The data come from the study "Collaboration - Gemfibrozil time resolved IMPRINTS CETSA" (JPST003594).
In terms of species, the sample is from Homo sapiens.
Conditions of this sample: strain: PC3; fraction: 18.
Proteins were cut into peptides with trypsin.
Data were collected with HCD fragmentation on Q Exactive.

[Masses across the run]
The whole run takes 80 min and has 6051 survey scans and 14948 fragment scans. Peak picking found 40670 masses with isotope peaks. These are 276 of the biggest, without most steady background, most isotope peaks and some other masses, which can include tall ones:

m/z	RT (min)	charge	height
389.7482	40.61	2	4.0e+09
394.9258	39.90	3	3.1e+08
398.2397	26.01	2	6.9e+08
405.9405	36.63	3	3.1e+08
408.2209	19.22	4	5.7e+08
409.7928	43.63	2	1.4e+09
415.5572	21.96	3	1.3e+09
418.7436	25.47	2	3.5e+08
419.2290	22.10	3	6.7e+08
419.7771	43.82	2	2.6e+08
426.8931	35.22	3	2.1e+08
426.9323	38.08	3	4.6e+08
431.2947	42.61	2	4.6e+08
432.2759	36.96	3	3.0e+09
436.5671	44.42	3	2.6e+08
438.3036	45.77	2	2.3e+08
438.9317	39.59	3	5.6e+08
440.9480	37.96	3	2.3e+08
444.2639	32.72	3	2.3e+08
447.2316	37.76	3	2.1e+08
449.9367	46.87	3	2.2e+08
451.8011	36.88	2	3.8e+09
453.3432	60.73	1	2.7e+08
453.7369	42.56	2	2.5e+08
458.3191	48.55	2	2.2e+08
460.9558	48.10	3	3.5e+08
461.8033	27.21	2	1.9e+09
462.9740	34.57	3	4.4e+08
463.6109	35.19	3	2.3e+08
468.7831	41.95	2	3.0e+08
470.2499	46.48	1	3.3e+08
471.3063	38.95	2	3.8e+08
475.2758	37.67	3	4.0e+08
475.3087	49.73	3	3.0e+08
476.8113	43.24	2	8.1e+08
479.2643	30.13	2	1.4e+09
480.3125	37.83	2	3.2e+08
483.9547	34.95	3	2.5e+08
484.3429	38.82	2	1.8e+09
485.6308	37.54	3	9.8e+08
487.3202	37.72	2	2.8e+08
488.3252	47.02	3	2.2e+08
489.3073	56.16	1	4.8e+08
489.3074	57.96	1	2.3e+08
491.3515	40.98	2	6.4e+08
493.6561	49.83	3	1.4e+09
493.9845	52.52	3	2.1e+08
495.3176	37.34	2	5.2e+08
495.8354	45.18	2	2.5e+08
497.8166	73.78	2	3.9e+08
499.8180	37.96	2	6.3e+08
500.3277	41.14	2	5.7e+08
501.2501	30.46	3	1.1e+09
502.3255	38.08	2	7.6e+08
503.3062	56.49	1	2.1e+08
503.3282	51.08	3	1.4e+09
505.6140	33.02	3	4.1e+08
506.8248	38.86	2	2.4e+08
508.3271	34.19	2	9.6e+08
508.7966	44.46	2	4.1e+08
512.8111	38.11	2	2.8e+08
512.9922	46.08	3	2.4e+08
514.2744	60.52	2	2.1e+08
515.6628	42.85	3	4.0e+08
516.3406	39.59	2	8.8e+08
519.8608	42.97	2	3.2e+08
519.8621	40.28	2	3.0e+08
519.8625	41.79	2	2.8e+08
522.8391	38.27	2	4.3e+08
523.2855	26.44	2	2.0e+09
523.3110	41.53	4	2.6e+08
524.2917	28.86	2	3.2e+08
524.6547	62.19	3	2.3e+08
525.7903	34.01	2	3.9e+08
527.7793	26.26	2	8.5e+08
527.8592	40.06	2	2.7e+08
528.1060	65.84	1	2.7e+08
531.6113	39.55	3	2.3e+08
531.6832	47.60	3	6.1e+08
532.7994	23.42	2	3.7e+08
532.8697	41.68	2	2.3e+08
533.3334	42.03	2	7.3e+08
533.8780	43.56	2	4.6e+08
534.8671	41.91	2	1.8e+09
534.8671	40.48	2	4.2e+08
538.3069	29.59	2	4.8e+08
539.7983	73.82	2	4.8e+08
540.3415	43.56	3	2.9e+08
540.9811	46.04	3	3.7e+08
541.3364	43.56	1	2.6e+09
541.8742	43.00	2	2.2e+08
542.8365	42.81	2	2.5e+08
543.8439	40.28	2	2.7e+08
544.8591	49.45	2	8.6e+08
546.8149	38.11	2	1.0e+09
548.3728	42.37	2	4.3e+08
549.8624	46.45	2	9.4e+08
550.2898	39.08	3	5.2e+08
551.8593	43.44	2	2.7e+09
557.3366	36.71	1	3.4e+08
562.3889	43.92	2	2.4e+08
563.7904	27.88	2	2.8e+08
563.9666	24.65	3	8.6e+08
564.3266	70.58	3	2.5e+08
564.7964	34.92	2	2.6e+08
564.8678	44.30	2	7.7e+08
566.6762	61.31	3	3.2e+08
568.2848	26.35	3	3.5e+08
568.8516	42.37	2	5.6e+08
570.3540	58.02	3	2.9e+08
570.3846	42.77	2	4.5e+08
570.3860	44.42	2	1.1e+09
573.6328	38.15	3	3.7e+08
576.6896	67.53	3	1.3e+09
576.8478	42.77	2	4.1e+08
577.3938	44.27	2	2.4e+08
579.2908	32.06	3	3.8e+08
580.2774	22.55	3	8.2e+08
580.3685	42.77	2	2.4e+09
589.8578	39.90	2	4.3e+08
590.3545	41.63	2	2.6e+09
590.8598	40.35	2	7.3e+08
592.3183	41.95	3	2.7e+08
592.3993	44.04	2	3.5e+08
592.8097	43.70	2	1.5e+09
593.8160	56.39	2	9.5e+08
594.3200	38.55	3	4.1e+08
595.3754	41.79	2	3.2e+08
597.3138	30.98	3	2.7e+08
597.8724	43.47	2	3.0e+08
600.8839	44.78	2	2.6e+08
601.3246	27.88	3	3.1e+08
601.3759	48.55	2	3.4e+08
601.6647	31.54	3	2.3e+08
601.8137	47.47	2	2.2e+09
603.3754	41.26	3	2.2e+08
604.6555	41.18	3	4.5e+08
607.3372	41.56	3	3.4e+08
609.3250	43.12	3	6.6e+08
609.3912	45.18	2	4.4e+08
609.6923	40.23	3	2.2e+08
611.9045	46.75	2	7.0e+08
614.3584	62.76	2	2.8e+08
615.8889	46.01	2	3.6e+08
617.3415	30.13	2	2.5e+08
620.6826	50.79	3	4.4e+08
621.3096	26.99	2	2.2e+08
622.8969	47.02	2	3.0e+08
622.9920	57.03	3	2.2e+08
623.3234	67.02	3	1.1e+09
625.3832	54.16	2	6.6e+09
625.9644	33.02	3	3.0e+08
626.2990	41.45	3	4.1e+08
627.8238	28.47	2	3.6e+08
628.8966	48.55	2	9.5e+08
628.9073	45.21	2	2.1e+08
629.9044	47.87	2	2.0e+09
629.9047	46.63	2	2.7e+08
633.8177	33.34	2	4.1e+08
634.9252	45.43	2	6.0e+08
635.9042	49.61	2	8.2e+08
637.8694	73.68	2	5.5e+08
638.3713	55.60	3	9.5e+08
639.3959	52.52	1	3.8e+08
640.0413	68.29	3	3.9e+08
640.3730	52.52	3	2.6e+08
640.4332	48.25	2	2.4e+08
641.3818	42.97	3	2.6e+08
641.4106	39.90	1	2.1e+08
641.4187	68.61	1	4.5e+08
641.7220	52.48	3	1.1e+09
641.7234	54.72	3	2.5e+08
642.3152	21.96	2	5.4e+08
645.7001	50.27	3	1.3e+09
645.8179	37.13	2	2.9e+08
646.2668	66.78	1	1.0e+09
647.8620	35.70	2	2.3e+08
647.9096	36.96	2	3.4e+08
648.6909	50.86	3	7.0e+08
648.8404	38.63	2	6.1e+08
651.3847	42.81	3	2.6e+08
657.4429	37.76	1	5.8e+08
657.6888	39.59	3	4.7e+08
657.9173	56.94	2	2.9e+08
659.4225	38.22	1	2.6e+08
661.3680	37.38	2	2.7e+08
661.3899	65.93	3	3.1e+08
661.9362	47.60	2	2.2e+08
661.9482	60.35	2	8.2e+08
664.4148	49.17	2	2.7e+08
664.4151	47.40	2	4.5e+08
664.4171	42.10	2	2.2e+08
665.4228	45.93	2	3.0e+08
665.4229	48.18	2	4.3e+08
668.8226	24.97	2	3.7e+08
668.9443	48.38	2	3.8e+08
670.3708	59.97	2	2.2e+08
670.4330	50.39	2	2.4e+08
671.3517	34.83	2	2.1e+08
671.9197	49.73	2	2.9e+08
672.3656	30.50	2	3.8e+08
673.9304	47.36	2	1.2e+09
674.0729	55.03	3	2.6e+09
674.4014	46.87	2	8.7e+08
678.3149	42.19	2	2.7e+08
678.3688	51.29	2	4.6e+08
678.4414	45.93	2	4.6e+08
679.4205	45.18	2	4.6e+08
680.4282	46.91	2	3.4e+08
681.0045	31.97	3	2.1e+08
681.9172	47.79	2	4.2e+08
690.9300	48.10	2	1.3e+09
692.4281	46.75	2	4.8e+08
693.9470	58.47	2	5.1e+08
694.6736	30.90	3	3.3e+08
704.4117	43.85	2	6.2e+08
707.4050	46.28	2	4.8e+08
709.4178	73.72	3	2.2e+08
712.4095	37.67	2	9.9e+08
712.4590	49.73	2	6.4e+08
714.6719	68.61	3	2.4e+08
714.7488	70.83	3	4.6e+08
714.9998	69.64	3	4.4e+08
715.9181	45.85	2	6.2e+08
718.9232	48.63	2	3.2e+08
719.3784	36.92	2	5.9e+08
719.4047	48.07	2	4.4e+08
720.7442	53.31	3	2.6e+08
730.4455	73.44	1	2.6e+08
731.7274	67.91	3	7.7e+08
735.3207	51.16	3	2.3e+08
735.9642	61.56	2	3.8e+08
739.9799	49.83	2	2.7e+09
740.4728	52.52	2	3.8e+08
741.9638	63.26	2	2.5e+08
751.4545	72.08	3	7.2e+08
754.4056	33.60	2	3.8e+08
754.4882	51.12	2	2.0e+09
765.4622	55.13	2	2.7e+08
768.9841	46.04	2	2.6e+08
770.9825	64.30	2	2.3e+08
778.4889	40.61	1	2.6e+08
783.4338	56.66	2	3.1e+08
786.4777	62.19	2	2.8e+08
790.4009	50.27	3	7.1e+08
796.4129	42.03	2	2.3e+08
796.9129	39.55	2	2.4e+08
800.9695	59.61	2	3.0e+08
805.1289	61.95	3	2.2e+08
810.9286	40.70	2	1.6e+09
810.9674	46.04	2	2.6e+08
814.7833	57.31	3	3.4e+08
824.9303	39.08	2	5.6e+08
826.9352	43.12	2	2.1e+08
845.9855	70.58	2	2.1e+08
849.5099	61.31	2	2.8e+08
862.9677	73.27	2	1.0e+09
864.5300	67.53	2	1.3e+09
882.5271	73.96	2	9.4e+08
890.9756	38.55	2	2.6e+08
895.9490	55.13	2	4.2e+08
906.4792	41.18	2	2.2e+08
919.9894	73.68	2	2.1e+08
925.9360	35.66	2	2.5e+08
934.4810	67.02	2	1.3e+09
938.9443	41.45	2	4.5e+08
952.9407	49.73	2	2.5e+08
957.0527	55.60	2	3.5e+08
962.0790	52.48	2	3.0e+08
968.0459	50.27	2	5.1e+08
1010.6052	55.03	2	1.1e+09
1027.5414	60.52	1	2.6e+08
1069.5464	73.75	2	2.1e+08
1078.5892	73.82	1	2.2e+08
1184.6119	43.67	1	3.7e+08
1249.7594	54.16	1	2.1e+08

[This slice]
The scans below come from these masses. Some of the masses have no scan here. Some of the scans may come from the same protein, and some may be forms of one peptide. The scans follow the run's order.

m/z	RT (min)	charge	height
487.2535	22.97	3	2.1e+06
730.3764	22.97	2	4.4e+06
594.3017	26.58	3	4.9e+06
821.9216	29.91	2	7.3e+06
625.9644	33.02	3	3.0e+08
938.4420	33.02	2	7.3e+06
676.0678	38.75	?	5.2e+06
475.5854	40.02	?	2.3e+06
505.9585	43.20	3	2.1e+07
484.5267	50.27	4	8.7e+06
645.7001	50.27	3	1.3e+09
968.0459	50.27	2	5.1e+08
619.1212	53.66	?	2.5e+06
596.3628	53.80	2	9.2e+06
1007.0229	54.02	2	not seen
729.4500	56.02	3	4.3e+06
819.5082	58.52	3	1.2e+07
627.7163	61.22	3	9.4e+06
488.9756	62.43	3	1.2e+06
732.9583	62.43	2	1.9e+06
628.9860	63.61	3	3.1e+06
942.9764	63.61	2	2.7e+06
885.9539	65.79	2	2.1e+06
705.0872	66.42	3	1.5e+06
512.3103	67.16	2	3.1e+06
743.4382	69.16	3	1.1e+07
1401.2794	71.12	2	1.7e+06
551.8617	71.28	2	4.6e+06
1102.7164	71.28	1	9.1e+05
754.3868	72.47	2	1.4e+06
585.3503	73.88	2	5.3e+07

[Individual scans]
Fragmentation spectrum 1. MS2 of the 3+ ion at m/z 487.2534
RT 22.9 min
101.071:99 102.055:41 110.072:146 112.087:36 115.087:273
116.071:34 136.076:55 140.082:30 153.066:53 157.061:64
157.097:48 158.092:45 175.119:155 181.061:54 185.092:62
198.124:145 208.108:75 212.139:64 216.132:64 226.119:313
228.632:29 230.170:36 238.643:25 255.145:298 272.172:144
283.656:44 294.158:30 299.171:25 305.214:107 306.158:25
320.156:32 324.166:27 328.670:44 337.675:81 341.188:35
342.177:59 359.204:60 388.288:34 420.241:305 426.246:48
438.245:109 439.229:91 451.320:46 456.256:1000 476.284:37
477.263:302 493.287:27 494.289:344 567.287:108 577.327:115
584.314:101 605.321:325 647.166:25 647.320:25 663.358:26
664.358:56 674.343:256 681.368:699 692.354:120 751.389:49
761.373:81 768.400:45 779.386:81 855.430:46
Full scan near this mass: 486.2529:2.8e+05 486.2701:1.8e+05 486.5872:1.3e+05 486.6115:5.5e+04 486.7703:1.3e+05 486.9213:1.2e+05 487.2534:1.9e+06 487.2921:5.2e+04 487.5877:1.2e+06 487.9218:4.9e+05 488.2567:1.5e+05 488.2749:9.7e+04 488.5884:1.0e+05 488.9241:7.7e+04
Suggested sequence: (tmtpro)-DGQSSPQPSPR - 99%
Source protein: F-actin-uncapping protein LRRC16A (CARMIL1, Q5VZK9)
Ion assignments: y1 +R at 175.119; y2 +P at 272.172; y3 +S at 359.204; y4 +P at 456.256; y4++ at 228.632; y5 +Q at 584.314; y6 +P at 681.368; y6++ at 341.188; y7 +S at 768.400; y8 +S at 855.430; b1 +(tmtpro)-D at 420.241; b2 +G at 477.263; b3 +Q at 605.321; b4 +S at 692.354; b5 +S at 779.386; y1-NH3 at 158.092; y2-NH3 at 255.145; y3-NH3 at 342.177; y4-H2O at 438.245; y4-NH3 at 439.229; y5-NH3 at 567.287; y5-H2O++ at 283.656; y6-H2O at 663.358; b4-H2O at 674.343; b5-H2O at 761.373; a3 at 577.327; a4 at 664.358; a5 at 751.389; internal-SP-CO at 157.097; internal-SP at 185.092; internal-PQ-CO at 198.124; internal-PQ at 226.119; Imm-Q at 101.071; Imm-R-NH3 at 112.087; tag ion at 305.214

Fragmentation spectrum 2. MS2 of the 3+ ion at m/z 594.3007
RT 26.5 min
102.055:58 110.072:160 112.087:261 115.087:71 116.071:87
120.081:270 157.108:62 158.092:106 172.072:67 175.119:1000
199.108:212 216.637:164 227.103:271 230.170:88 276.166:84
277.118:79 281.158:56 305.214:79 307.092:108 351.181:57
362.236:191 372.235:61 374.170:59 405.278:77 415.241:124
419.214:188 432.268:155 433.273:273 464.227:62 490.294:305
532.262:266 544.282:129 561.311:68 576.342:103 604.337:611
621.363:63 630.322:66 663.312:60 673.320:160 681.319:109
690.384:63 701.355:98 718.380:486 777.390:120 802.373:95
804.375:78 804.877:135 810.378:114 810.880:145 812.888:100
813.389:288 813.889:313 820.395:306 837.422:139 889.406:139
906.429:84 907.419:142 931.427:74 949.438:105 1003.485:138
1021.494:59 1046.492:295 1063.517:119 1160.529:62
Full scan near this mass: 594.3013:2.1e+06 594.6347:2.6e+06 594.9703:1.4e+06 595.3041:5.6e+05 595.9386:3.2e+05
Suggested sequence: (tmtpro)-GAGNNPEFEETRR - 99%
Source protein: LIM domain-containing protein 1 (LIMD1, Q9UGP4)
Ion assignments: y1 +R at 175.119; y3 +TR at 432.268; y3++ at 216.637; y4 +E at 561.311; y4++ at 281.158; y6 +FE at 837.422; y6++ at 419.214; y8 +PE at 1063.517; y8++ at 532.262; b1 +(tmtpro)-G at 362.236; b2 +A at 433.273; b3 +G at 490.294; b4 +N at 604.337; b5 +N at 718.380; y1-H2O at 157.108; y1-NH3 at 158.092; y3-NH3 at 415.241; y4-NH3 at 544.282; y5-NH3 at 673.320; y6-NH3 at 820.395; y7-NH3 at 949.438; y8-NH3 at 1046.492; y9-NH3 at 1160.529; b5-NH3 at 701.355; a2 at 405.278; a4 at 576.342; a5 at 690.384; internal-GN at 172.072; internal-PE-CO at 199.108; internal-PE at 227.103; internal-EF at 277.118; internal-PEF at 374.170; Imm-E at 102.055; Imm-R-NH3 at 112.087; Imm-F at 120.081; tag ion at 305.214

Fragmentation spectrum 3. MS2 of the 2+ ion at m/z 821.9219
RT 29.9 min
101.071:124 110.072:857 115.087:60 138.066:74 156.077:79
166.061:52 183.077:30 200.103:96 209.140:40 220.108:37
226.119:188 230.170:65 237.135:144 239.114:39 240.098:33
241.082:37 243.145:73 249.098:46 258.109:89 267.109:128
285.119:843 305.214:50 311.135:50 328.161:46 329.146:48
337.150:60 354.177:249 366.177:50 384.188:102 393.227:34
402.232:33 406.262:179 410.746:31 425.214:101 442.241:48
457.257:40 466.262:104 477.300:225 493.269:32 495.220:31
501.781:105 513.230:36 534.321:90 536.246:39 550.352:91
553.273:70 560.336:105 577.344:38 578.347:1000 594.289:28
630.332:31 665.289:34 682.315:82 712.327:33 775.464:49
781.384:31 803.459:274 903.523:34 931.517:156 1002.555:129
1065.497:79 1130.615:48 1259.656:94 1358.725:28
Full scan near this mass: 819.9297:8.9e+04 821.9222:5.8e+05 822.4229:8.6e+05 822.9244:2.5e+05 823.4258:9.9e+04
Suggested sequence: (tmtpro)-TATPQQAQEVHE - 99%
Source protein: Triosephosphate isomerase (TPI1, P60174)
Ion assignments: y2 +HE at 285.119; y3 +V at 384.188; y4 +E at 513.230; y6 +AQ at 712.327; y9 +PQQ at 1065.497; b1 +(tmtpro)-T at 406.262; b2 +A at 477.300; b3 +T at 578.347; b5 +PQ at 803.459; b6 +Q at 931.517; b7 +A at 1002.555; b8 +Q at 1130.615; b9 +E at 1259.656; b10 +V at 1358.725; y2-H2O at 267.109; y3-H2O at 366.177; y4-H2O at 495.220; b3-H2O at 560.336; a3 at 550.352; a5 at 775.464; a6 at 903.523; internal-QA at 200.103; internal-VH-CO at 209.140; internal-PQ at 226.119; internal-VH at 237.135; internal-QE-H2O at 240.098; internal-QE at 258.109; internal-AQE-H2O at 311.135; internal-QQA at 328.161; internal-AQE at 329.146; internal-PQQ at 354.177; internal-PQQA at 425.214; internal-PQQAQ at 553.273; internal-PQQAQE at 682.315; Imm-Q at 101.071; Imm-H at 110.072; tag ion at 305.214

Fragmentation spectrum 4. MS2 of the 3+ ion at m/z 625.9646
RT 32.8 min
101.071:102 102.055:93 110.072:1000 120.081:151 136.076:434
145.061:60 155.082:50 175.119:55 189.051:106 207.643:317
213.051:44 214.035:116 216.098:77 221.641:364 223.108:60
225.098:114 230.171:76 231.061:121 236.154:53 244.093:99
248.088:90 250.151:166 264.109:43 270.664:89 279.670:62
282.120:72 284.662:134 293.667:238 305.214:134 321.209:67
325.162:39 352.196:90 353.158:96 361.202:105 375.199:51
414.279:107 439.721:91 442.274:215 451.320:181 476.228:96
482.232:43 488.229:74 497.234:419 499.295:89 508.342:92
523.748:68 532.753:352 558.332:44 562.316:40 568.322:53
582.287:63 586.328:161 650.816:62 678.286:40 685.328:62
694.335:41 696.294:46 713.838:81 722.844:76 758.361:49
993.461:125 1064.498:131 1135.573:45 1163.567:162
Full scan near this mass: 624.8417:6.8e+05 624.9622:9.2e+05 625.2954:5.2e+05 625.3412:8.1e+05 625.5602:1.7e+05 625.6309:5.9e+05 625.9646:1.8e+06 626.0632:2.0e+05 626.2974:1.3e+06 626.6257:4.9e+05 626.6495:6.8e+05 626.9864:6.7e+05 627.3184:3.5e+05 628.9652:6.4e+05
Suggested sequence: (tmtpro)-HGSYEDAVHSGALND - 99%
Source protein: T-complex protein 1 subunit alpha (TCP1, P17987)
Ion assignments: y2 +ND at 248.088; b1 +(tmtpro)-H at 442.274; b1++ at 221.641; b2 +G at 499.295; b2++ at 250.151; b3 +S at 586.328; b3++ at 293.667; b4++ +Y at 375.199; b5++ +E at 439.721; b6 +D at 993.461; b6++ at 497.234; b7 +A at 1064.498; b7++ at 532.753; b8 +V at 1163.567; b8++ at 582.287; b9++ +H at 650.816; b10++ +S at 694.335; b11++ +G at 722.844; b12++ +A at 758.361; y2-NH3 at 231.061; y7-NH3 at 696.294; b3-H2O at 568.322; b3-H2O++ at 284.662; b6-H2O++ at 488.229; b7-H2O++ at 523.748; b10-H2O++ at 685.328; b11-H2O++ at 713.838; a1 at 414.279; a3 at 558.332; a8 at 1135.573; internal-GS at 145.061; internal-SGA at 216.098; internal-HS at 225.098; internal-HSG-H2O at 264.109; internal-HSG at 282.120; internal-HSGA at 353.158; Imm-E at 102.055; Imm-H at 110.072; Imm-Y at 136.076; tag ion at 305.214

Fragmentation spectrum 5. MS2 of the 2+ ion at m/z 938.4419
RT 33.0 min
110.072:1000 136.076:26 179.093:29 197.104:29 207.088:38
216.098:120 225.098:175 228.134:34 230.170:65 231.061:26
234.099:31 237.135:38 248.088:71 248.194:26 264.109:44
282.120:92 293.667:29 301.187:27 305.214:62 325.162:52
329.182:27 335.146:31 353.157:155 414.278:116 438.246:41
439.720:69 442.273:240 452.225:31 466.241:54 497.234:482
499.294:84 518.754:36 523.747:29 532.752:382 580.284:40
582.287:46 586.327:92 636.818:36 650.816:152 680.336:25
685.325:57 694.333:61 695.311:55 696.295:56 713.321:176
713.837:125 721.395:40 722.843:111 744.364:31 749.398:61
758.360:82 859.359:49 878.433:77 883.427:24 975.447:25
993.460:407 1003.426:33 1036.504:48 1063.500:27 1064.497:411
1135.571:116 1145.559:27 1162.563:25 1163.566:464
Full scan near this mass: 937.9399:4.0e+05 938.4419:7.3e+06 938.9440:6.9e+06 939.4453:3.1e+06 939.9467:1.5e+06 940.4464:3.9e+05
The same neutral mass as scan 4, in a different charge state and at about the same time. Recurring here: that scan's b7++, b8, b8++, b9++, b10++, b11++, b12++ and y2.
Suggested sequence: (tmtpro)-HGSYEDAVHSGALND - 99%
Source protein: T-complex protein 1 subunit alpha (TCP1, P17987)
Ion assignments: y2 +ND at 248.088; y7 at 713.321; y9 +AV at 883.427; b1 +(tmtpro)-H at 442.273; b2 +G at 499.294; b3 +S at 586.327; b5 +YE at 878.433; b6 +D at 993.460; b7 +A at 1064.497; b7++ at 532.752; b8 +V at 1163.566; b8++ at 582.287; b9++ +H at 650.816; b10++ +S at 694.333; b11++ +G at 722.843; b12++ +A at 758.360; y2-NH3 at 231.061; y7-H2O at 695.311; y7-NH3 at 696.295; b6-H2O at 975.447; b7-H2O++ at 523.747; b8-H2O at 1145.559; b10-H2O++ at 685.325; b11-H2O++ at 713.837; a1 at 414.278; a7 at 1036.504; a8 at 1135.571; internal-HS-CO at 197.104; internal-HS-H2O at 207.088; internal-SGA at 216.098; internal-HS at 225.098; internal-LN at 228.134; internal-VH at 237.135; internal-HSG-H2O at 264.109; internal-HSG at 282.120; internal-SGAL at 329.182; internal-HSGA at 353.157; Imm-H at 110.072; Imm-Y at 136.076; tag ion at 305.214

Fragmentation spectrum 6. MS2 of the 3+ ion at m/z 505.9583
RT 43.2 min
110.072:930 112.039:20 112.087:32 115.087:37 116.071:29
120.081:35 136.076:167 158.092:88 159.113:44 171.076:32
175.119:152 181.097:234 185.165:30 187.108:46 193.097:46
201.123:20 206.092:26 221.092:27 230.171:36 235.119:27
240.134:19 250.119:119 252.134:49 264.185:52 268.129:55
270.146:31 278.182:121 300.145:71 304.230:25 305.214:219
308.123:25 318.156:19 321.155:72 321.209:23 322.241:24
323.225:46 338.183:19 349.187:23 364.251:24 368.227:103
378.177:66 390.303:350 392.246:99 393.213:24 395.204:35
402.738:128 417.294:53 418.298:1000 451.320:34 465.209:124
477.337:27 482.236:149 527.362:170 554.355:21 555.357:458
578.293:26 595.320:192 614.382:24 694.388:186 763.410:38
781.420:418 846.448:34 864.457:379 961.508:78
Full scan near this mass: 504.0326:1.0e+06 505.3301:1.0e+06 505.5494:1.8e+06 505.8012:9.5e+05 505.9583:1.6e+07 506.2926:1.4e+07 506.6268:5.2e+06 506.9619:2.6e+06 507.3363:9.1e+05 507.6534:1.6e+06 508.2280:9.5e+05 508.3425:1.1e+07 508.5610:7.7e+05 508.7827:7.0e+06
Suggested sequence: (tmtpro)-IHPT(-h2o)SVISGYR - 90%
Source protein: T-complex protein 1 subunit alpha (TCP1, P17987)
Ion assignments: y1 +R at 175.119; y2 +Y at 338.183; y3 +G at 395.204; y4 +S at 482.236; y5 +I at 595.320; y6 +V at 694.388; y7 +S at 781.420; y8 +T(-h2o) at 864.457; y9 +P at 961.508; b1 +(tmtpro)-I at 418.298; b2 +H at 555.357; b2++ at 278.182; b4++ +PT(-h2o) at 368.227; y1-NH3 at 158.092; y2-NH3 at 321.155; y3-NH3 at 378.177; y4-NH3 at 465.209; y5-NH3 at 578.293; y7-H2O at 763.410; y8-H2O at 846.448; b5-H2O++ at 402.738; a1 at 390.303; a2 at 527.362; internal-SV-CO at 159.113; internal-T(-h2o)S at 171.076; internal-PT(-h2o) at 181.097; internal-SV at 187.108; internal-GY-CO at 193.097; internal-IS at 201.123; internal-GY at 221.092; internal-HP at 235.119; internal-PT(-h2o)S-H2O at 250.119; internal-T(-h2o)SV-H2O at 252.134; internal-PT(-h2o)S at 268.129; internal-T(-h2o)SV at 270.146; internal-HPT(-h2o)-H2O at 300.145; internal-SGY at 308.123; internal-HPT(-h2o) at 318.156; Imm-H at 110.072; Imm-R-NH3 at 112.087; Imm-Y at 136.076; tag ion at 305.214

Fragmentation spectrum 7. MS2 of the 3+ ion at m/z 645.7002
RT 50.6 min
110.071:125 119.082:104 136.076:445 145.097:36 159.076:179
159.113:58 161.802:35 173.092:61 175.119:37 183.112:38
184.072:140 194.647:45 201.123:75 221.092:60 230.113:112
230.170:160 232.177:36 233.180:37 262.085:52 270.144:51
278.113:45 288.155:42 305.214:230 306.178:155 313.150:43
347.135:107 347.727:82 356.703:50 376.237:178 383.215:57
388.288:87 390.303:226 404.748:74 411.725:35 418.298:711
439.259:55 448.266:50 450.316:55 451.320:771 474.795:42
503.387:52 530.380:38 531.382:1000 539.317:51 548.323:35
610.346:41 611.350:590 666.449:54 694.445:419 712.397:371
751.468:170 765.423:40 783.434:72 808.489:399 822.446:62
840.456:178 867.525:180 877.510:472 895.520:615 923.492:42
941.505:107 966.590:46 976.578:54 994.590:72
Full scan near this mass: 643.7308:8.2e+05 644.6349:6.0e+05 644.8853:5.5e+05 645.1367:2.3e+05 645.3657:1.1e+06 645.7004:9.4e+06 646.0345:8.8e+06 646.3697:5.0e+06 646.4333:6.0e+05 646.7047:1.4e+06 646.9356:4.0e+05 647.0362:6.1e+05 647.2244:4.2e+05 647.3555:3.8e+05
Suggested sequence: (tmtpro)-IIYGGSVTGATC(cam)K(tmtpro) - 99%
Source protein: Triosephosphate isomerase (TPI1, P60174)
Ion assignments: y1 +K(tmtpro) at 451.320; y2 +C(cam) at 611.350; y2++ at 306.178; y3 +T at 712.397; y3++ at 356.703; y4 +A at 783.434; y5 +G at 840.456; y6 +T at 941.505; b1 +(tmtpro)-I at 418.298; b2 +I at 531.382; b3 +Y at 694.445; b4 +G at 751.468; b5 +G at 808.489; b6 +S at 895.520; b7 +V at 994.590; y4-H2O at 765.423; y4-H2O++ at 383.215; y5-H2O at 822.446; y5-H2O++ at 411.725; y6-H2O at 923.492; b6-H2O at 877.510; b7-H2O at 976.578; a1 at 390.303; a2 at 503.387; a3 at 666.449; a6 at 867.525; a7 at 966.590; internal-AT-CO at 145.097; internal-TG at 159.076; internal-AT at 173.092; internal-VT-H2O at 183.112; internal-VT at 201.123; internal-YG at 221.092; internal-TGA at 230.113; internal-TC(cam) at 262.085; internal-SVT-H2O at 270.144; internal-YGG at 278.113; internal-SVT at 288.155; Imm-Y at 136.076; tag ion at 305.214

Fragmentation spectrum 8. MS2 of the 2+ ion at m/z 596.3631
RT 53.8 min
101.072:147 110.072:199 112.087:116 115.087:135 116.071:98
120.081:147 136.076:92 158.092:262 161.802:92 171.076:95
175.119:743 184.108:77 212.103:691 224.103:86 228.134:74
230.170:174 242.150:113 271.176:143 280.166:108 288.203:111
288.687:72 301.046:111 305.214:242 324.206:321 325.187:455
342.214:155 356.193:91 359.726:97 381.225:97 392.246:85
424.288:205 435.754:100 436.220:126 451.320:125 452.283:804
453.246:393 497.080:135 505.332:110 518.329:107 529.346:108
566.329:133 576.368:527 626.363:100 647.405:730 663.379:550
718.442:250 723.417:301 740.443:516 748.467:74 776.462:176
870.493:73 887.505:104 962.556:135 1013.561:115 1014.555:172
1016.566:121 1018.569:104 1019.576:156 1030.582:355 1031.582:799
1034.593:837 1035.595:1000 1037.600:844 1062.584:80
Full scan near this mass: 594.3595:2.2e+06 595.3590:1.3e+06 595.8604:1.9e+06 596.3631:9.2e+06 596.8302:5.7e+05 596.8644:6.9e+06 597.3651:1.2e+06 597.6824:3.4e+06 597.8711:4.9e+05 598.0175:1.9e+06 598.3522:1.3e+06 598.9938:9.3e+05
Suggested sequence: (tmtpro)-FPNLQLR - 99%
Source protein: Pumilio homolog 2 (PUM2, Q8TB72)
Ion assignments: y1 +R at 175.119; y2 +L at 288.203; y4 +LQ at 529.346; y6 +PN at 740.443; b1 +(tmtpro)-F at 452.283; b3 +PN at 663.379; b4 +L at 776.462; y1-NH3 at 158.092; y2-NH3 at 271.176; y5-NH3 at 626.363; y6-NH3 at 723.417; a1 at 424.288; a4 at 748.467; internal-PNL at 325.187; internal-NLQ at 356.193; internal-PNLQ at 453.246; internal-PNLQL at 566.329; Imm-Q at 101.072; Imm-R-NH3 at 112.087; Imm-F at 120.081; tag ion at 305.214

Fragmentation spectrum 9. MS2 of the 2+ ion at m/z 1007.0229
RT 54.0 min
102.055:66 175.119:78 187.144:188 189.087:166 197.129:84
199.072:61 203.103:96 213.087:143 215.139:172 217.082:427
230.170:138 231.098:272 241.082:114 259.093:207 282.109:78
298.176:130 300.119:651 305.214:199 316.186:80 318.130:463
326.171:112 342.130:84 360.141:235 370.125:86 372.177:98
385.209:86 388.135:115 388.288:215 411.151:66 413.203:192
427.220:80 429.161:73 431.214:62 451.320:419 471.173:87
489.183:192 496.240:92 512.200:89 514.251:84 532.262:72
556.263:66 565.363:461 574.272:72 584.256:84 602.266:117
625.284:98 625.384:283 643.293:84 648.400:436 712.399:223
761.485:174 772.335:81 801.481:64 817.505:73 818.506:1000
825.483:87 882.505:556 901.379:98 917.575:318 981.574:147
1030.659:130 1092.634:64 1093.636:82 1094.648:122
Suggested sequence: SETITEEELVGLM(ox)NK(tmtpro) - 99%
Source protein: Carbonyl reductase [NADPH] 1 (CBR1, P16152)
Ion assignments: y1 +K(tmtpro) at 451.320; y2 +N at 565.363; y3 +M(ox) at 712.399; y4 +L at 825.483; y5 +G at 882.505; y6 +V at 981.574; y7 +L at 1094.648; b2 +SE at 217.082; b3 +T at 318.130; b4 +I at 431.214; b5 +T at 532.262; y3-CH4SO at 648.400; y4-CH4SO at 761.485; y5-CH4SO at 818.506; y6-CH4SO at 917.575; y7-CH4SO at 1030.659; b2-H2O at 199.072; b3-H2O at 300.119; b4-H2O at 413.203; b5-H2O at 514.251; b6-H2O at 643.293; b7-H2O at 772.335; b8-H2O at 901.379; a2 at 189.087; internal-TIT-H2O at 298.176; internal-TIT at 316.186; internal-TEE-H2O at 342.130; internal-TEE at 360.141; internal-EEE-H2O at 370.125; internal-EEL at 372.177; internal-EEE at 388.135; internal-TEEE at 489.183; Imm-E at 102.055; tag ion at 305.214

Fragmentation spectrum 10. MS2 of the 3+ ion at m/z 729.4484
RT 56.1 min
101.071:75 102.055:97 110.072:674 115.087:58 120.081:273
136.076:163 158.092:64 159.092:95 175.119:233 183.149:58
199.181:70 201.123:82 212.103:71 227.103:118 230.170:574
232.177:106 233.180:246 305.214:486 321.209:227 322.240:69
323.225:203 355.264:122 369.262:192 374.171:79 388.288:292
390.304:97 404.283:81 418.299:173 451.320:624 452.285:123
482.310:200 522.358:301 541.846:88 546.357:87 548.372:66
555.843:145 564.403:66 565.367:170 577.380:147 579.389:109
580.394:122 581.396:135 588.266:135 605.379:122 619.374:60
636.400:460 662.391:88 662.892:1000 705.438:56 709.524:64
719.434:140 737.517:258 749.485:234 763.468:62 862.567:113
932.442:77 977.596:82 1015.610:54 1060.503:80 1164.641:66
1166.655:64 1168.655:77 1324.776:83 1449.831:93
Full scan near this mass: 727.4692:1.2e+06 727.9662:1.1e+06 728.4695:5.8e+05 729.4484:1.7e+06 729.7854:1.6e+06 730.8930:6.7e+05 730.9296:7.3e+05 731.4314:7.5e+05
Suggested sequence: (tmtpro)-K(tmtpro)PEFVDIINAK(tmtpro) - 99%
Source protein: Triosephosphate isomerase (TPI1, P60174)
Ion assignments: y1 +K(tmtpro) at 451.320; y2 +A at 522.358; y3 +N at 636.400; y4 +I at 749.485; y5 +I at 862.567; y6 +D at 977.596; y10 at 1449.831; b1 +(tmtpro)-K(tmtpro) at 737.517; b1++ at 369.262; b3++ +PE at 482.310; b4++ +F at 555.843; b5++ +V at 605.379; b6 +D at 1324.776; b6++ at 662.892; b7++ +I at 719.434; y3-NH3 at 619.374; a1 at 709.524; internal-PE at 227.103; internal-PEF at 374.171; internal-PEFVD at 588.266; Imm-E at 102.055; Imm-F at 120.081; tag ion at 305.214

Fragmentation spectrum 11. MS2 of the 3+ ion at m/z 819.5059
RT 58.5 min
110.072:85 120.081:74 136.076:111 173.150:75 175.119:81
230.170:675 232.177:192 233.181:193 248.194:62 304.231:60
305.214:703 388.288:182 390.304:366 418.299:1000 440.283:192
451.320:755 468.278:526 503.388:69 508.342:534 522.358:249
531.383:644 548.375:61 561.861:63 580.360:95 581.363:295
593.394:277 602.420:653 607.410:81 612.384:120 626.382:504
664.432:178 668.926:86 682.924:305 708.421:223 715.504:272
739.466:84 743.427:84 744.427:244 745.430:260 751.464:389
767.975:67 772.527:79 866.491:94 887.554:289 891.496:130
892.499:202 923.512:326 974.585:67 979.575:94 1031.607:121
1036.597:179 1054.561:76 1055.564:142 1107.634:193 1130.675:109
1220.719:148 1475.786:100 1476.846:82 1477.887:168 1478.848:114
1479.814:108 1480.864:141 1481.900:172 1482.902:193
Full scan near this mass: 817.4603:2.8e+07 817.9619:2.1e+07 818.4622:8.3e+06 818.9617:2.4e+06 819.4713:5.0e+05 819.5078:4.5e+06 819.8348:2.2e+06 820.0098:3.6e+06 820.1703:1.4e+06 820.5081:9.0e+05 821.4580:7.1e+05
Suggested sequence: (tmtpro)-K(tmtpro)QSLGELIGTLN(deam)AAK(tmtpro) - 90%
Source protein: Triosephosphate isomerase (TPI1, P60174)
Ion assignments: y1 +K(tmtpro) at 451.320; y2 +A at 522.358; y3 +A at 593.394; y4 +N(deam) at 708.421; y7 +GTL at 979.575; b5++ at 561.861; b6++ +E at 626.382; b7++ +L at 682.924; b8++ +I at 739.466; b9++ +G at 767.975; tag ion at 305.214

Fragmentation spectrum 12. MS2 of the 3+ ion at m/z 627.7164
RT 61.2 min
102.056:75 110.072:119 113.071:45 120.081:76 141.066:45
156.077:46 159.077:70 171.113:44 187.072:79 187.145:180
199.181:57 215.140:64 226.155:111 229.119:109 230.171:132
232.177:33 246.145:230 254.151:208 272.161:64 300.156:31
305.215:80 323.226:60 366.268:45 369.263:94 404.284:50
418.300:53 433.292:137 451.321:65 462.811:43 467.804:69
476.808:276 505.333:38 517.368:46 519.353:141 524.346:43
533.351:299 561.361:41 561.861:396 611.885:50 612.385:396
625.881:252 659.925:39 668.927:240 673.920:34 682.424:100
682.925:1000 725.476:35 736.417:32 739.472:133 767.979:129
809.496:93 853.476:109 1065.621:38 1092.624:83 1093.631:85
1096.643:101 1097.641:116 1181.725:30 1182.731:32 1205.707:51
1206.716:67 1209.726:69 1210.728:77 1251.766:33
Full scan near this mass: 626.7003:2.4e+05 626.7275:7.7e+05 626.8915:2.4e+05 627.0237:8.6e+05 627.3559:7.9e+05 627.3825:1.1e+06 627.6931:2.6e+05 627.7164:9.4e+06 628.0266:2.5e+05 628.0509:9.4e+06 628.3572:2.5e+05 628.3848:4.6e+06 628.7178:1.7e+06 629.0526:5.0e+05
Relative to scan 11, the neutral mass is about 575.37 Da lighter. Recurring here: that scan's b5++, b7++, b8++ and b9++.
Suggested sequence: (tmtpro)-K(tmtpro)QSLGELIGTLN - 99%
Source protein: Triosephosphate isomerase (TPI1, P60174)
Ion assignments: y2 +LN at 246.145; b1++ +(tmtpro)-K(tmtpro) at 369.263; b2++ +Q at 433.292; b3++ +S at 476.808; b4++ +L at 533.351; b5++ +G at 561.861; b6 +E at 1251.766; b7++ +L at 682.925; b8++ +I at 739.472; b9++ +G at 767.979; y2-NH3 at 229.119; b3-H2O++ at 467.804; b4-H2O++ at 524.346; b7-H2O++ at 673.920; b10-H2O++ at 809.496; internal-GT-H2O at 141.066; internal-GT at 159.077; internal-LG at 171.113; internal-GE at 187.072; internal-TL-CO at 187.145; internal-TL at 215.140; internal-IGT-H2O at 254.151; internal-IGT at 272.161; internal-LGE at 300.156; Imm-E at 102.056; tag ion at 305.215

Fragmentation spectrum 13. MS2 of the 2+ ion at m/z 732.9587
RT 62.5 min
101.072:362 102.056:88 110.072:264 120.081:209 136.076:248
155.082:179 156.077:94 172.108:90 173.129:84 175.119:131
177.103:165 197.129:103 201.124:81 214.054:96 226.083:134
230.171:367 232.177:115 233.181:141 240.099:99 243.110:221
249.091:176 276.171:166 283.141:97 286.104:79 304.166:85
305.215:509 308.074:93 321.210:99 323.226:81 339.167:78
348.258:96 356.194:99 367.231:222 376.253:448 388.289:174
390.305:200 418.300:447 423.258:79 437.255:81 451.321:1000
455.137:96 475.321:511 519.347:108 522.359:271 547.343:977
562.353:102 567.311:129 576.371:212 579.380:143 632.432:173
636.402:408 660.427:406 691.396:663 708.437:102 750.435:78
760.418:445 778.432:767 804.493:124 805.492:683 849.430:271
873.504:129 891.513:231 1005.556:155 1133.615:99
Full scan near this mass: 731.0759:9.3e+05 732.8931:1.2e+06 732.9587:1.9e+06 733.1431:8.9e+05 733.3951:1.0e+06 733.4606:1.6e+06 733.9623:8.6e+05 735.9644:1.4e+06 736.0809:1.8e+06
Suggested sequence: (tmtpro)-LEIPWAK(tmtpro) - 99%
Source protein: Zinc finger FYVE domain-containing protein 16 (ZFYVE16, Q7Z3T8)
Ion assignments: y1 +K(tmtpro) at 451.321; y2 +A at 522.359; y3 +W at 708.437; y4 +P at 805.492; b1 +(tmtpro)-L at 418.300; b2 +E at 547.343; b3 +I at 660.427; a1 at 390.305; a2 at 519.347; a3 at 632.432; Imm-E at 102.056; tag ion at 305.215

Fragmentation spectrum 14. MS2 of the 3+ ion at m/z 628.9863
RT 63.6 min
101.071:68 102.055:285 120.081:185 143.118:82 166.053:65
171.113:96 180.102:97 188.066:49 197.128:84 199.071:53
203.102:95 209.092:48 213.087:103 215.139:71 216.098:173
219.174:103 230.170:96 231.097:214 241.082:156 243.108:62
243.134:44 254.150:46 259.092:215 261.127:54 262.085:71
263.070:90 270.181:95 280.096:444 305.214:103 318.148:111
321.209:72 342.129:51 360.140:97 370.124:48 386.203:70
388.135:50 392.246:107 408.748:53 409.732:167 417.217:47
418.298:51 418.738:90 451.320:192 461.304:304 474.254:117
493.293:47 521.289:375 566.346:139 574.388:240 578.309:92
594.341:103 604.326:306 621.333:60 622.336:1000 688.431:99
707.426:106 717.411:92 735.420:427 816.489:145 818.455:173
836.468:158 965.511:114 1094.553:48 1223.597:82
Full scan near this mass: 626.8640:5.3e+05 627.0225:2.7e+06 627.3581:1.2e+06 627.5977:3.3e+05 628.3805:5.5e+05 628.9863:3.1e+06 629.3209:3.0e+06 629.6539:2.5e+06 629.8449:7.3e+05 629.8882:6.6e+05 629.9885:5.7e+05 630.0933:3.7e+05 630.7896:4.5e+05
Suggested sequence: (tmtpro)-SETITEEELVGLM(ox)N - 99%
Source protein: Carbonyl reductase [NADPH] 1 (CBR1, P16152)
Ion assignments: y2 +M(ox)N at 280.096; b1 +(tmtpro)-S at 392.246; b2 +E at 521.289; b3 +T at 622.336; b4 +I at 735.420; b5 +T at 836.468; b6 +E at 965.511; b7 +E at 1094.553; b8 +E at 1223.597; y2-CH4SO at 216.098; y2-H2O at 262.085; y2-NH3 at 263.070; y4-CH4SO at 386.203; b3-H2O at 604.326; b4-H2O at 717.411; b5-H2O at 818.455; a2 at 493.293; a3 at 594.341; a4 at 707.426; internal-GL-CO at 143.118; internal-GL at 171.113; internal-TI-H2O at 197.128; internal-ET-CO at 203.102; internal-ET-H2O at 213.087; internal-TI at 215.139; internal-ET at 231.097; internal-EE-H2O at 241.082; internal-EL at 243.134; internal-EE at 259.092; internal-LM(ox) at 261.127; internal-LVG at 270.181; internal-GLM(ox) at 318.148; internal-TEE-H2O at 342.129; internal-TEE at 360.140; internal-EEE-H2O at 370.124; internal-EEE at 388.135; internal-VGLM(ox) at 417.217; Imm-E at 102.055; tag ion at 305.214

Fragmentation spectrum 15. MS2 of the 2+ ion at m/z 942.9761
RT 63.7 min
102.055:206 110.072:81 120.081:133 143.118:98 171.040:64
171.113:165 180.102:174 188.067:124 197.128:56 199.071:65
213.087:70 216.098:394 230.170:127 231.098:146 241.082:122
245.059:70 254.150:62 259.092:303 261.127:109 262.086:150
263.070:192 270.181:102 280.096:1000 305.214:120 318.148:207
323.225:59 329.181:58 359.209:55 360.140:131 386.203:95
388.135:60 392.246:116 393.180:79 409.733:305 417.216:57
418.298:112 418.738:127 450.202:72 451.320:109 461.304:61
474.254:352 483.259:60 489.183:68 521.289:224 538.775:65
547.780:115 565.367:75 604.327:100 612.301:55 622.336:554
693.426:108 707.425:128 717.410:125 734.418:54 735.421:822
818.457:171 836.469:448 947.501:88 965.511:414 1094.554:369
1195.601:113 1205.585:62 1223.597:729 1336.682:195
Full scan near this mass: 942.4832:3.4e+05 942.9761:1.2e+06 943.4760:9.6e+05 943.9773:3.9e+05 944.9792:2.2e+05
Same neutral mass as scan 14, in a different charge state and at about the same time. The peaks in common include that scan's b2, b3, b4, b5, b6, b7, b8 and y2.
Suggested sequence: (tmtpro)-SETITEEELVGLM(ox)N - 99%
Source protein: Carbonyl reductase [NADPH] 1 (CBR1, P16152)
Ion assignments: y2 +M(ox)N at 280.096; y3 +L at 393.180; y4 +G at 450.202; b1 +(tmtpro)-S at 392.246; b2 +E at 521.289; b3 +T at 622.336; b4 +I at 735.421; b5 +T at 836.469; b6 +E at 965.511; b7 +E at 1094.554; b8 +E at 1223.597; b9 +L at 1336.682; y2-CH4SO at 216.098; y2-H2O at 262.086; y2-NH3 at 263.070; y3-CH4SO at 329.181; y4-CH4SO at 386.203; b3-H2O at 604.327; b4-H2O at 717.410; b5-H2O at 818.457; b6-H2O at 947.501; b8-H2O at 1205.585; a4 at 707.425; a8 at 1195.601; internal-GL-CO at 143.118; internal-GL at 171.113; internal-ET-H2O at 213.087; internal-ET at 231.098; internal-EE-H2O at 241.082; internal-EE at 259.092; internal-LM(ox) at 261.127; internal-LVG at 270.181; internal-GLM(ox) at 318.148; internal-TEE at 360.140; internal-EEE at 388.135; internal-VGLM(ox) at 417.216; internal-TEEE at 489.183; Imm-E at 102.055; tag ion at 305.214

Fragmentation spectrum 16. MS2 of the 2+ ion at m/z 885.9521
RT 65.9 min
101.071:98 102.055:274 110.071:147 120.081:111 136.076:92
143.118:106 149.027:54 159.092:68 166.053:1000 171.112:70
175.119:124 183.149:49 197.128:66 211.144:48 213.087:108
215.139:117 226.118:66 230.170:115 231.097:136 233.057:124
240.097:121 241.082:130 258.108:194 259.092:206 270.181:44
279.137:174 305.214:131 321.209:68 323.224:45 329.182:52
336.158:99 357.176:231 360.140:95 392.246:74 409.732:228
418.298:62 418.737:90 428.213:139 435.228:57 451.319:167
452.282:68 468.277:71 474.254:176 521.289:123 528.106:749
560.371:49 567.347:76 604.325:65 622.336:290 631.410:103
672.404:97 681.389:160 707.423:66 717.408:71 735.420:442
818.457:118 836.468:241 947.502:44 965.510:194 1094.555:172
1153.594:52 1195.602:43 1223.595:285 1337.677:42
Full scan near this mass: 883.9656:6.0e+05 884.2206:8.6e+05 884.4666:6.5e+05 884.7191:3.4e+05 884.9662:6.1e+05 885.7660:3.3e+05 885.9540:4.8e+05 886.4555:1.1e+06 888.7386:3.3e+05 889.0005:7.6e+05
Against scan 14, this peptide measures about 114.05 Da lighter. The peaks in common include scan 14's b1, b2, b3, b4, b5, b6, b7 and b8. Moved by the same mass: that scan's y2 to 166.053 (y1 here).
Suggested sequence: (tmtpro)-SETITEEELVGLM(ox) - 99%
Source protein: Carbonyl reductase [NADPH] 1 (CBR1, P16152)
Ion assignments: y1 +M(ox) at 166.053; y2 +L at 279.137; y3 +G at 336.158; y4 +V at 435.228; b1 +(tmtpro)-S at 392.246; b2 +E at 521.289; b3 +T at 622.336; b4 +I at 735.420; b5 +T at 836.468; b6 +E at 965.510; b7 +E at 1094.555; b8 +E at 1223.595; y2-CH4SO at 215.139; b3-H2O at 604.325; b4-H2O at 717.408; b5-H2O at 818.457; b6-H2O at 947.502; a4 at 707.423; a8 at 1195.602; internal-LVG at 270.181; internal-TEE at 360.140; Imm-E at 102.055; tag ion at 305.214

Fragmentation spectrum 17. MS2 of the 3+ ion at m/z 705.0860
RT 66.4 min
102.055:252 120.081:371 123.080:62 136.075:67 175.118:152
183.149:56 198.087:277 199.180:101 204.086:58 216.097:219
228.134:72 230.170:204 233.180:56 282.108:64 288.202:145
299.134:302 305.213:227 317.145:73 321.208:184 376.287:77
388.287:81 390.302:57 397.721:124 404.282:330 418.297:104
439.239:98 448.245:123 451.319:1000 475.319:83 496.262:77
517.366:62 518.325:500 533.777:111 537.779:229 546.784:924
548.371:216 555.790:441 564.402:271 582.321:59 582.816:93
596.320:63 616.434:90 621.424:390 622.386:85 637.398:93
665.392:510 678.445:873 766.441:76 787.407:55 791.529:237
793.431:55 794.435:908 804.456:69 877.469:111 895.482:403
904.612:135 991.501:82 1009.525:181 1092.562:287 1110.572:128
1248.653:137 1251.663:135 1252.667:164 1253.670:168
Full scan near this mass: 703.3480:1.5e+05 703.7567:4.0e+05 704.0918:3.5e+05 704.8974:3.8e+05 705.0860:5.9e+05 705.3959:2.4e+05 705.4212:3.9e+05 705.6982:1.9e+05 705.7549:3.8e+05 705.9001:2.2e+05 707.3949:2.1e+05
Suggested sequence: (tmtpro)-VNFETNTVLLGGLK(tmtpro) - 99%
Source protein: Glutamine--fructose-6-phosphate aminotransferase [isomerizing] 2 (GFPT2, O94808)
Ion assignments: y1 +K(tmtpro) at 451.319; y2 +L at 564.402; y3 +G at 621.424; y4 +G at 678.445; y5 +L at 791.529; y6 +L at 904.612; b1 +(tmtpro)-V at 404.282; b2 +N at 518.325; b3 +F at 665.392; b4 +E at 794.435; b5 +T at 895.482; b6 +N at 1009.525; b7 +T at 1110.572; b5-H2O at 877.469; b7-H2O at 1092.562; a1 at 376.287; a3 at 637.398; a4 at 766.441; internal-TN-H2O at 198.087; internal-TN at 216.097; internal-LGG at 228.134; internal-TNT-H2O at 299.134; internal-TNT at 317.145; Imm-E at 102.055; Imm-F at 120.081; tag ion at 305.213

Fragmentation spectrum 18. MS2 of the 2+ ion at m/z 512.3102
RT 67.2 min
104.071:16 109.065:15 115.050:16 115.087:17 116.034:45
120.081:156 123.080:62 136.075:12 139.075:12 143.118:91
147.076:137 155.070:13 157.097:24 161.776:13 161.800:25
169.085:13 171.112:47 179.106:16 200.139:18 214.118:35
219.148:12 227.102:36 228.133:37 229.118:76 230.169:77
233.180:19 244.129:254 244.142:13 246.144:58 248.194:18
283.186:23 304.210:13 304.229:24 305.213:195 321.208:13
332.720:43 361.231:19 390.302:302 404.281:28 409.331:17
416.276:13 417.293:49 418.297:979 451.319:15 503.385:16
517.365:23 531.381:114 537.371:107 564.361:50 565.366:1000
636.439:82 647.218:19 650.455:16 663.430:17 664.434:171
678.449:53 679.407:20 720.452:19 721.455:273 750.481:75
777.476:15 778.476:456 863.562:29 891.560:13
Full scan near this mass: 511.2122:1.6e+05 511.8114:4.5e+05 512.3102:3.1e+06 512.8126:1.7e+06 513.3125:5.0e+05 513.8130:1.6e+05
Suggested sequence: (tmtpro)-IFVGGLN - 50% or (tmtpro)-LFVGGLN - 50%
Mass alone cannot separate the I and L versions.
Source protein: Heterogeneous nuclear ribonucleoprotein A/B (HNRNPAB, Q99729) (or a close relative)
Ion assignments under the best match: y2 +LN at 246.144; b1 +(tmtpro)-I at 418.297; b2 +F at 565.366; b3 +V at 664.434; b4 +G at 721.455; b5 +G at 778.476; b6 +L at 891.560; y1-H2O at 115.050; y1-NH3 at 116.034; y2-H2O at 228.133; y2-NH3 at 229.118; a1 at 390.302; a2 at 537.371; a3 at 636.439; a5 at 750.481; a6 at 863.562; internal-GL-CO at 143.118; internal-VG at 157.097; internal-GL at 171.112; internal-VGG at 214.118; Imm-F at 120.081; tag ion at 305.213

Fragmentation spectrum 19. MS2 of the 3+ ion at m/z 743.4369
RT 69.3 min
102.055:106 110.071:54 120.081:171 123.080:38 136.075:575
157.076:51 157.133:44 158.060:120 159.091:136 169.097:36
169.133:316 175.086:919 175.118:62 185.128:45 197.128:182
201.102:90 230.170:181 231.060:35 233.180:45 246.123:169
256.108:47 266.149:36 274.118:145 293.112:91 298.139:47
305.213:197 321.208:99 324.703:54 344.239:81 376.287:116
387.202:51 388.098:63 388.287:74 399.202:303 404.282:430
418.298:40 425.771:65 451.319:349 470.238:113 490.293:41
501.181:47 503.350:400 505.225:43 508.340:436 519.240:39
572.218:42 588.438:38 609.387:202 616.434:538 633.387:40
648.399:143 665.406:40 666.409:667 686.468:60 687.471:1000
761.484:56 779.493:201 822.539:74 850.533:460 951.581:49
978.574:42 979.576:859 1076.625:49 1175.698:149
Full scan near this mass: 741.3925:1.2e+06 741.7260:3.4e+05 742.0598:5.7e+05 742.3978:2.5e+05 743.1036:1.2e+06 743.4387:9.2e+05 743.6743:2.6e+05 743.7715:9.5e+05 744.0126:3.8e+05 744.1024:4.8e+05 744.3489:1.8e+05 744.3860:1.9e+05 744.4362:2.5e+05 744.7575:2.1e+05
Suggested sequence: (tmtpro)-VVAIYDYTK(tmtpro)DK(tmtpro) via the M+1 peak - 80% or (tmtpro)-VVIAYDYTK(tmtpro)DK(tmtpro) via the M+1 peak - 10%
Two adjacent residues could be the other way round.
Source protein: Abl interactor 2 (ABI2, Q9NYB9) (or a close relative), if the peptide is right
Ion assignments under the best match: y1 +K(tmtpro) at 451.319; b1 +(tmtpro)-V at 404.282; b2 +V at 503.350; b4 +AI at 687.471; b5 +Y at 850.533; a1 at 376.287; a5 at 822.539; Imm-Y at 136.075; tag ion at 305.213

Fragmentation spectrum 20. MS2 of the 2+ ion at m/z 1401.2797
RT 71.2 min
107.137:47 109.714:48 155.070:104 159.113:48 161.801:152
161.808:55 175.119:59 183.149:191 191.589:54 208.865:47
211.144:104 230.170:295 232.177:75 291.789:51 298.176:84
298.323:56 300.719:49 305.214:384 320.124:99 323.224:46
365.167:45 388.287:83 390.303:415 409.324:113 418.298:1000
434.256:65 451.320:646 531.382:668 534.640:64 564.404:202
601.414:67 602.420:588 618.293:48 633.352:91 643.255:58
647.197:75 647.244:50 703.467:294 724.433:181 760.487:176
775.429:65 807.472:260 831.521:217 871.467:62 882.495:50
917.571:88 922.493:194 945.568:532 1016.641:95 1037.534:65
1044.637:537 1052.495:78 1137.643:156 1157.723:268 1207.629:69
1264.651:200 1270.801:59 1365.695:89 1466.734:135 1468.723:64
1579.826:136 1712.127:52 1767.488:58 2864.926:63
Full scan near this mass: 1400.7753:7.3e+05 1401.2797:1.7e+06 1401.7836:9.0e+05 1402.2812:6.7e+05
Suggested sequence: (tmtpro)-ILATGANVILTTGGIDDM(ox)C(cam)LK(tmtpro) via the M+1 peak - 99%
Source protein: T-complex protein 1 subunit alpha (TCP1, P17987)
Ion assignments: y1 +K(tmtpro) at 451.320; y2 +L at 564.404; y3 +C(cam) at 724.433; y4 +M(ox) at 871.467; b1 +(tmtpro)-I at 418.298; b2 +L at 531.382; b3 +A at 602.420; b4 +T at 703.467; b5 +G at 760.487; b6 +A at 831.521; b7 +N at 945.568; b8 +V at 1044.637; b9 +I at 1157.723; b10 +L at 1270.801; y4-CH4SO at 807.472; y5-CH4SO at 922.493; y8-CH4SO at 1207.629; y9-CH4SO at 1264.651; y10-CH4SO at 1365.695; y12-CH4SO at 1579.826; a1 at 390.303; a7 at 917.571; a8 at 1016.641; tag ion at 305.214

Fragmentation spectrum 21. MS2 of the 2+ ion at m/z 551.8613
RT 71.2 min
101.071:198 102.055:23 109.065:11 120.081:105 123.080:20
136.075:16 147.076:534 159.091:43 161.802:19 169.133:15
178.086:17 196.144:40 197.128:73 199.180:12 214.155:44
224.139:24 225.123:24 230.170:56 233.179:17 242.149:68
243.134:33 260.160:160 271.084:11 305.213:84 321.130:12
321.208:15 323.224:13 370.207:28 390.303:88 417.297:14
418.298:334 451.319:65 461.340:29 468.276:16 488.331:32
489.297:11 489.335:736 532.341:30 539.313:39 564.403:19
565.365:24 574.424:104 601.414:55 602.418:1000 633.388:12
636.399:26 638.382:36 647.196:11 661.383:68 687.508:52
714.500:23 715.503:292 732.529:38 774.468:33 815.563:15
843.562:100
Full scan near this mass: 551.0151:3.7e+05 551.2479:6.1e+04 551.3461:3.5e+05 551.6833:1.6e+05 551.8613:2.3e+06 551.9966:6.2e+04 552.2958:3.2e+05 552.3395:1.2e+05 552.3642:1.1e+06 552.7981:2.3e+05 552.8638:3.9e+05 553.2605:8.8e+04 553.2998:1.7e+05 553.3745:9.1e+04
Suggested sequence: (tmtpro)-LALIQLQ - 95%
Source protein: Omega-amidase NIT2 (NIT2, Q9NQR4) (or a close relative)
Ion assignments: y1 +Q at 147.076; y2 +L at 260.160; b1 +(tmtpro)-L at 418.298; b2 +A at 489.335; b3 +L at 602.418; b4 +I at 715.503; b5 +Q at 843.562; y2-H2O at 242.149; y2-NH3 at 243.134; y3-H2O at 370.207; a1 at 390.303; a2 at 461.340; a3 at 574.424; a4 at 687.508; a5 at 815.563; Imm-Q at 101.071; tag ion at 305.213

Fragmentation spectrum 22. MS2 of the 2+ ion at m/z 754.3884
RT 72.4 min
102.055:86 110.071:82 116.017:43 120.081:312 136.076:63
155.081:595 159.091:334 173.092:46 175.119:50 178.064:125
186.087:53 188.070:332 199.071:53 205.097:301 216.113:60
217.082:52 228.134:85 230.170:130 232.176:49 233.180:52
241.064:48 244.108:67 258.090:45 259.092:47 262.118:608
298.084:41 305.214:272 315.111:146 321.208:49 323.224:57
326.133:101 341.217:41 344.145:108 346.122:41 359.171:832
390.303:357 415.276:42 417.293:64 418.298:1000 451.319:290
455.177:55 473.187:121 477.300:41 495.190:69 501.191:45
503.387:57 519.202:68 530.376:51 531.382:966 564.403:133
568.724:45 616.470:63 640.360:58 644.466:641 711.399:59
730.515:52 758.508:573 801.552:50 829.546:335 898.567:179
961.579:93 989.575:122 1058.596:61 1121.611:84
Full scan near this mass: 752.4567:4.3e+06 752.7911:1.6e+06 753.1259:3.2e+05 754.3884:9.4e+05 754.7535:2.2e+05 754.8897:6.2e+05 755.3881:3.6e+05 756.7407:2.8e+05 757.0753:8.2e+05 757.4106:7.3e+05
Suggested sequence: (tmtpro)-ILLNAC(cam)C(cam)PGW - 99%
Source protein: Carbonyl reductase [NADPH] 1 (CBR1, P16152)
Ion assignments: y1 +W at 205.097; y2 +G at 262.118; y3 +P at 359.171; y4 +C(cam) at 519.202; b1 +(tmtpro)-I at 418.298; b2 +L at 531.382; b3 +L at 644.466; b4 +N at 758.508; b5 +A at 829.546; b6 +C(cam) at 989.575; y2-H2O at 244.108; y4-H2O at 501.191; a1 at 390.303; a2 at 503.387; a3 at 616.470; a4 at 730.515; a5 at 801.552; a6 at 961.579; internal-PG at 155.081; internal-NA at 186.087; internal-LN at 228.134; internal-C(cam)P at 258.090; internal-C(cam)PG at 315.111; internal-LLN at 341.217; Imm-W at 159.091; tag ion at 305.214

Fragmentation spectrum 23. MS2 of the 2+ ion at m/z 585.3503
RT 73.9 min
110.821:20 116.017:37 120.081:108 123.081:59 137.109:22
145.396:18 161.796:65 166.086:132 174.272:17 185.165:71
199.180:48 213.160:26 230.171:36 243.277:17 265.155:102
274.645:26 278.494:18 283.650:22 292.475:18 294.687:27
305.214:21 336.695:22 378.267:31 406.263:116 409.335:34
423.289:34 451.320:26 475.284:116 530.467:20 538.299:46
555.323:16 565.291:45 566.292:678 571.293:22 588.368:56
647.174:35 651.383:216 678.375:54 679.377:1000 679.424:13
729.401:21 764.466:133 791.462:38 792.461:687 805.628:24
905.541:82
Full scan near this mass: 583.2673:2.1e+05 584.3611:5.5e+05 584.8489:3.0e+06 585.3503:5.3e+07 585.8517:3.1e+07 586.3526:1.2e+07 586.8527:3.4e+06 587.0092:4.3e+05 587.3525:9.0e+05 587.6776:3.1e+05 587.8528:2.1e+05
Suggested sequence: (tmtpro)-TC(cam)LLIVF - 98%
Source protein: Transforming protein RhoA (RHOA, P61586) (or a close relative)
Ion assignments: y1 +F at 166.086; y2 +V at 265.155; b1 +(tmtpro)-T at 406.263; b2 +C(cam) at 566.292; b3 +L at 679.377; b4 +L at 792.461; b5 +I at 905.541; a1 at 378.267; a2 at 538.299; a3 at 651.383; a4 at 764.466; internal-IV-CO at 185.165; internal-IV at 213.160; Imm-F at 120.081; tag ion at 305.214

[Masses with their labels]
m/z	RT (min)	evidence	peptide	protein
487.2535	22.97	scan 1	(tmtpro)-DGQSSPQPSPR	CARMIL1
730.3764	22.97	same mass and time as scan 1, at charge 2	(tmtpro)-DGQSSPQPSPR	CARMIL1
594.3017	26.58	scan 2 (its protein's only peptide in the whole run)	(tmtpro)-GAGNNPEFEETRR	LIMD1 (rests on one peptide)
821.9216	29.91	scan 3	(tmtpro)-TATPQQAQEVHE	TPI1
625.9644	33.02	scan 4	(tmtpro)-HGSYEDAVHSGALND	TCP1
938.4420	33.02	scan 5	(tmtpro)-HGSYEDAVHSGALND	TCP1
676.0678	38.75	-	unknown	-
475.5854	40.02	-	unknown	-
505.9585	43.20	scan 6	(tmtpro)-IHPT(-h2o)SVISGYR	TCP1
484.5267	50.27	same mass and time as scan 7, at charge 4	(tmtpro)-IIYGGSVTGATC(cam)K(tmtpro)	TPI1
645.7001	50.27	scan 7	(tmtpro)-IIYGGSVTGATC(cam)K(tmtpro)	TPI1
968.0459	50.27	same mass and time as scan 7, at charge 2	(tmtpro)-IIYGGSVTGATC(cam)K(tmtpro)	TPI1
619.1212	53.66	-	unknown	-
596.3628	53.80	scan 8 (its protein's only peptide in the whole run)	(tmtpro)-FPNLQLR	PUM2 (rests on one peptide)
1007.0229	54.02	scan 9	SETITEEELVGLM(ox)NK(tmtpro)	CBR1
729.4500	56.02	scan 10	(tmtpro)-K(tmtpro)PEFVDIINAK(tmtpro)	TPI1
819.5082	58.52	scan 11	(tmtpro)-K(tmtpro)QSLGELIGTLN(deam)AAK(tmtpro)	TPI1
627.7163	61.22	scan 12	(tmtpro)-K(tmtpro)QSLGELIGTLN	TPI1
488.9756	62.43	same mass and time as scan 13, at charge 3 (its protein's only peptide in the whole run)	(tmtpro)-LEIPWAK(tmtpro)	ZFYVE16 (rests on one peptide)
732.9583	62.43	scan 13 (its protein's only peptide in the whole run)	(tmtpro)-LEIPWAK(tmtpro)	ZFYVE16 (rests on one peptide)
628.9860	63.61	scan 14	(tmtpro)-SETITEEELVGLM(ox)N	CBR1
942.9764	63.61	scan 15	(tmtpro)-SETITEEELVGLM(ox)N	CBR1
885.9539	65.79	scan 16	(tmtpro)-SETITEEELVGLM(ox)	CBR1
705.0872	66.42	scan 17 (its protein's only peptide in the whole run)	(tmtpro)-VNFETNTVLLGGLK(tmtpro)	GFPT2 (rests on one peptide)
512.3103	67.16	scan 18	(tmtpro)-IFVGGLN (I or L uncertain)	HNRNPAB (or a close relative)
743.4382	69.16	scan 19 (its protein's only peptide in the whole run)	(tmtpro)-VVAIYDYTK(tmtpro)DK(tmtpro) via the M+1 peak (uncertain)	ABI2 (or a close relative), if the peptide is right (rests on one peptide)
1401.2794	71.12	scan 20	(tmtpro)-ILATGANVILTTGGIDDM(ox)C(cam)LK(tmtpro) via the M+1 peak	TCP1
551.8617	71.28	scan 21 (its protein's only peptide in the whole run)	(tmtpro)-LALIQLQ	NIT2 (or a close relative) (rests on one peptide)
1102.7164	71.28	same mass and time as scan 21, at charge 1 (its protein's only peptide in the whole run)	(tmtpro)-LALIQLQ	NIT2 (or a close relative) (rests on one peptide)
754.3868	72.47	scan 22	(tmtpro)-ILLNAC(cam)C(cam)PGW	CBR1
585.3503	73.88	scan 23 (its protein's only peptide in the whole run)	(tmtpro)-TC(cam)LLIVF	RHOA (or a close relative) (rests on one peptide)

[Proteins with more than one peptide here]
- Scans 3, 7, 10, 11 and 12: 5 peptides of Triosephosphate isomerase (TPI1, P60174). These scans cover residues 19-33, 176-187, 207-219 and 238-248 of its 249 residues.
- Scans 4, 5, 6 and 20: 3 peptides of T-complex protein 1 subunit alpha (TCP1, P17987). These scans cover residues 112-122, 278-298 and 542-556 of its 556 residues.
- Scans 9, 14, 15, 16 and 22: 4 peptides of Carbonyl reductase [NADPH] 1 (CBR1, P16152). These scans cover residues 160-174 and 221-230 of its 277 residues.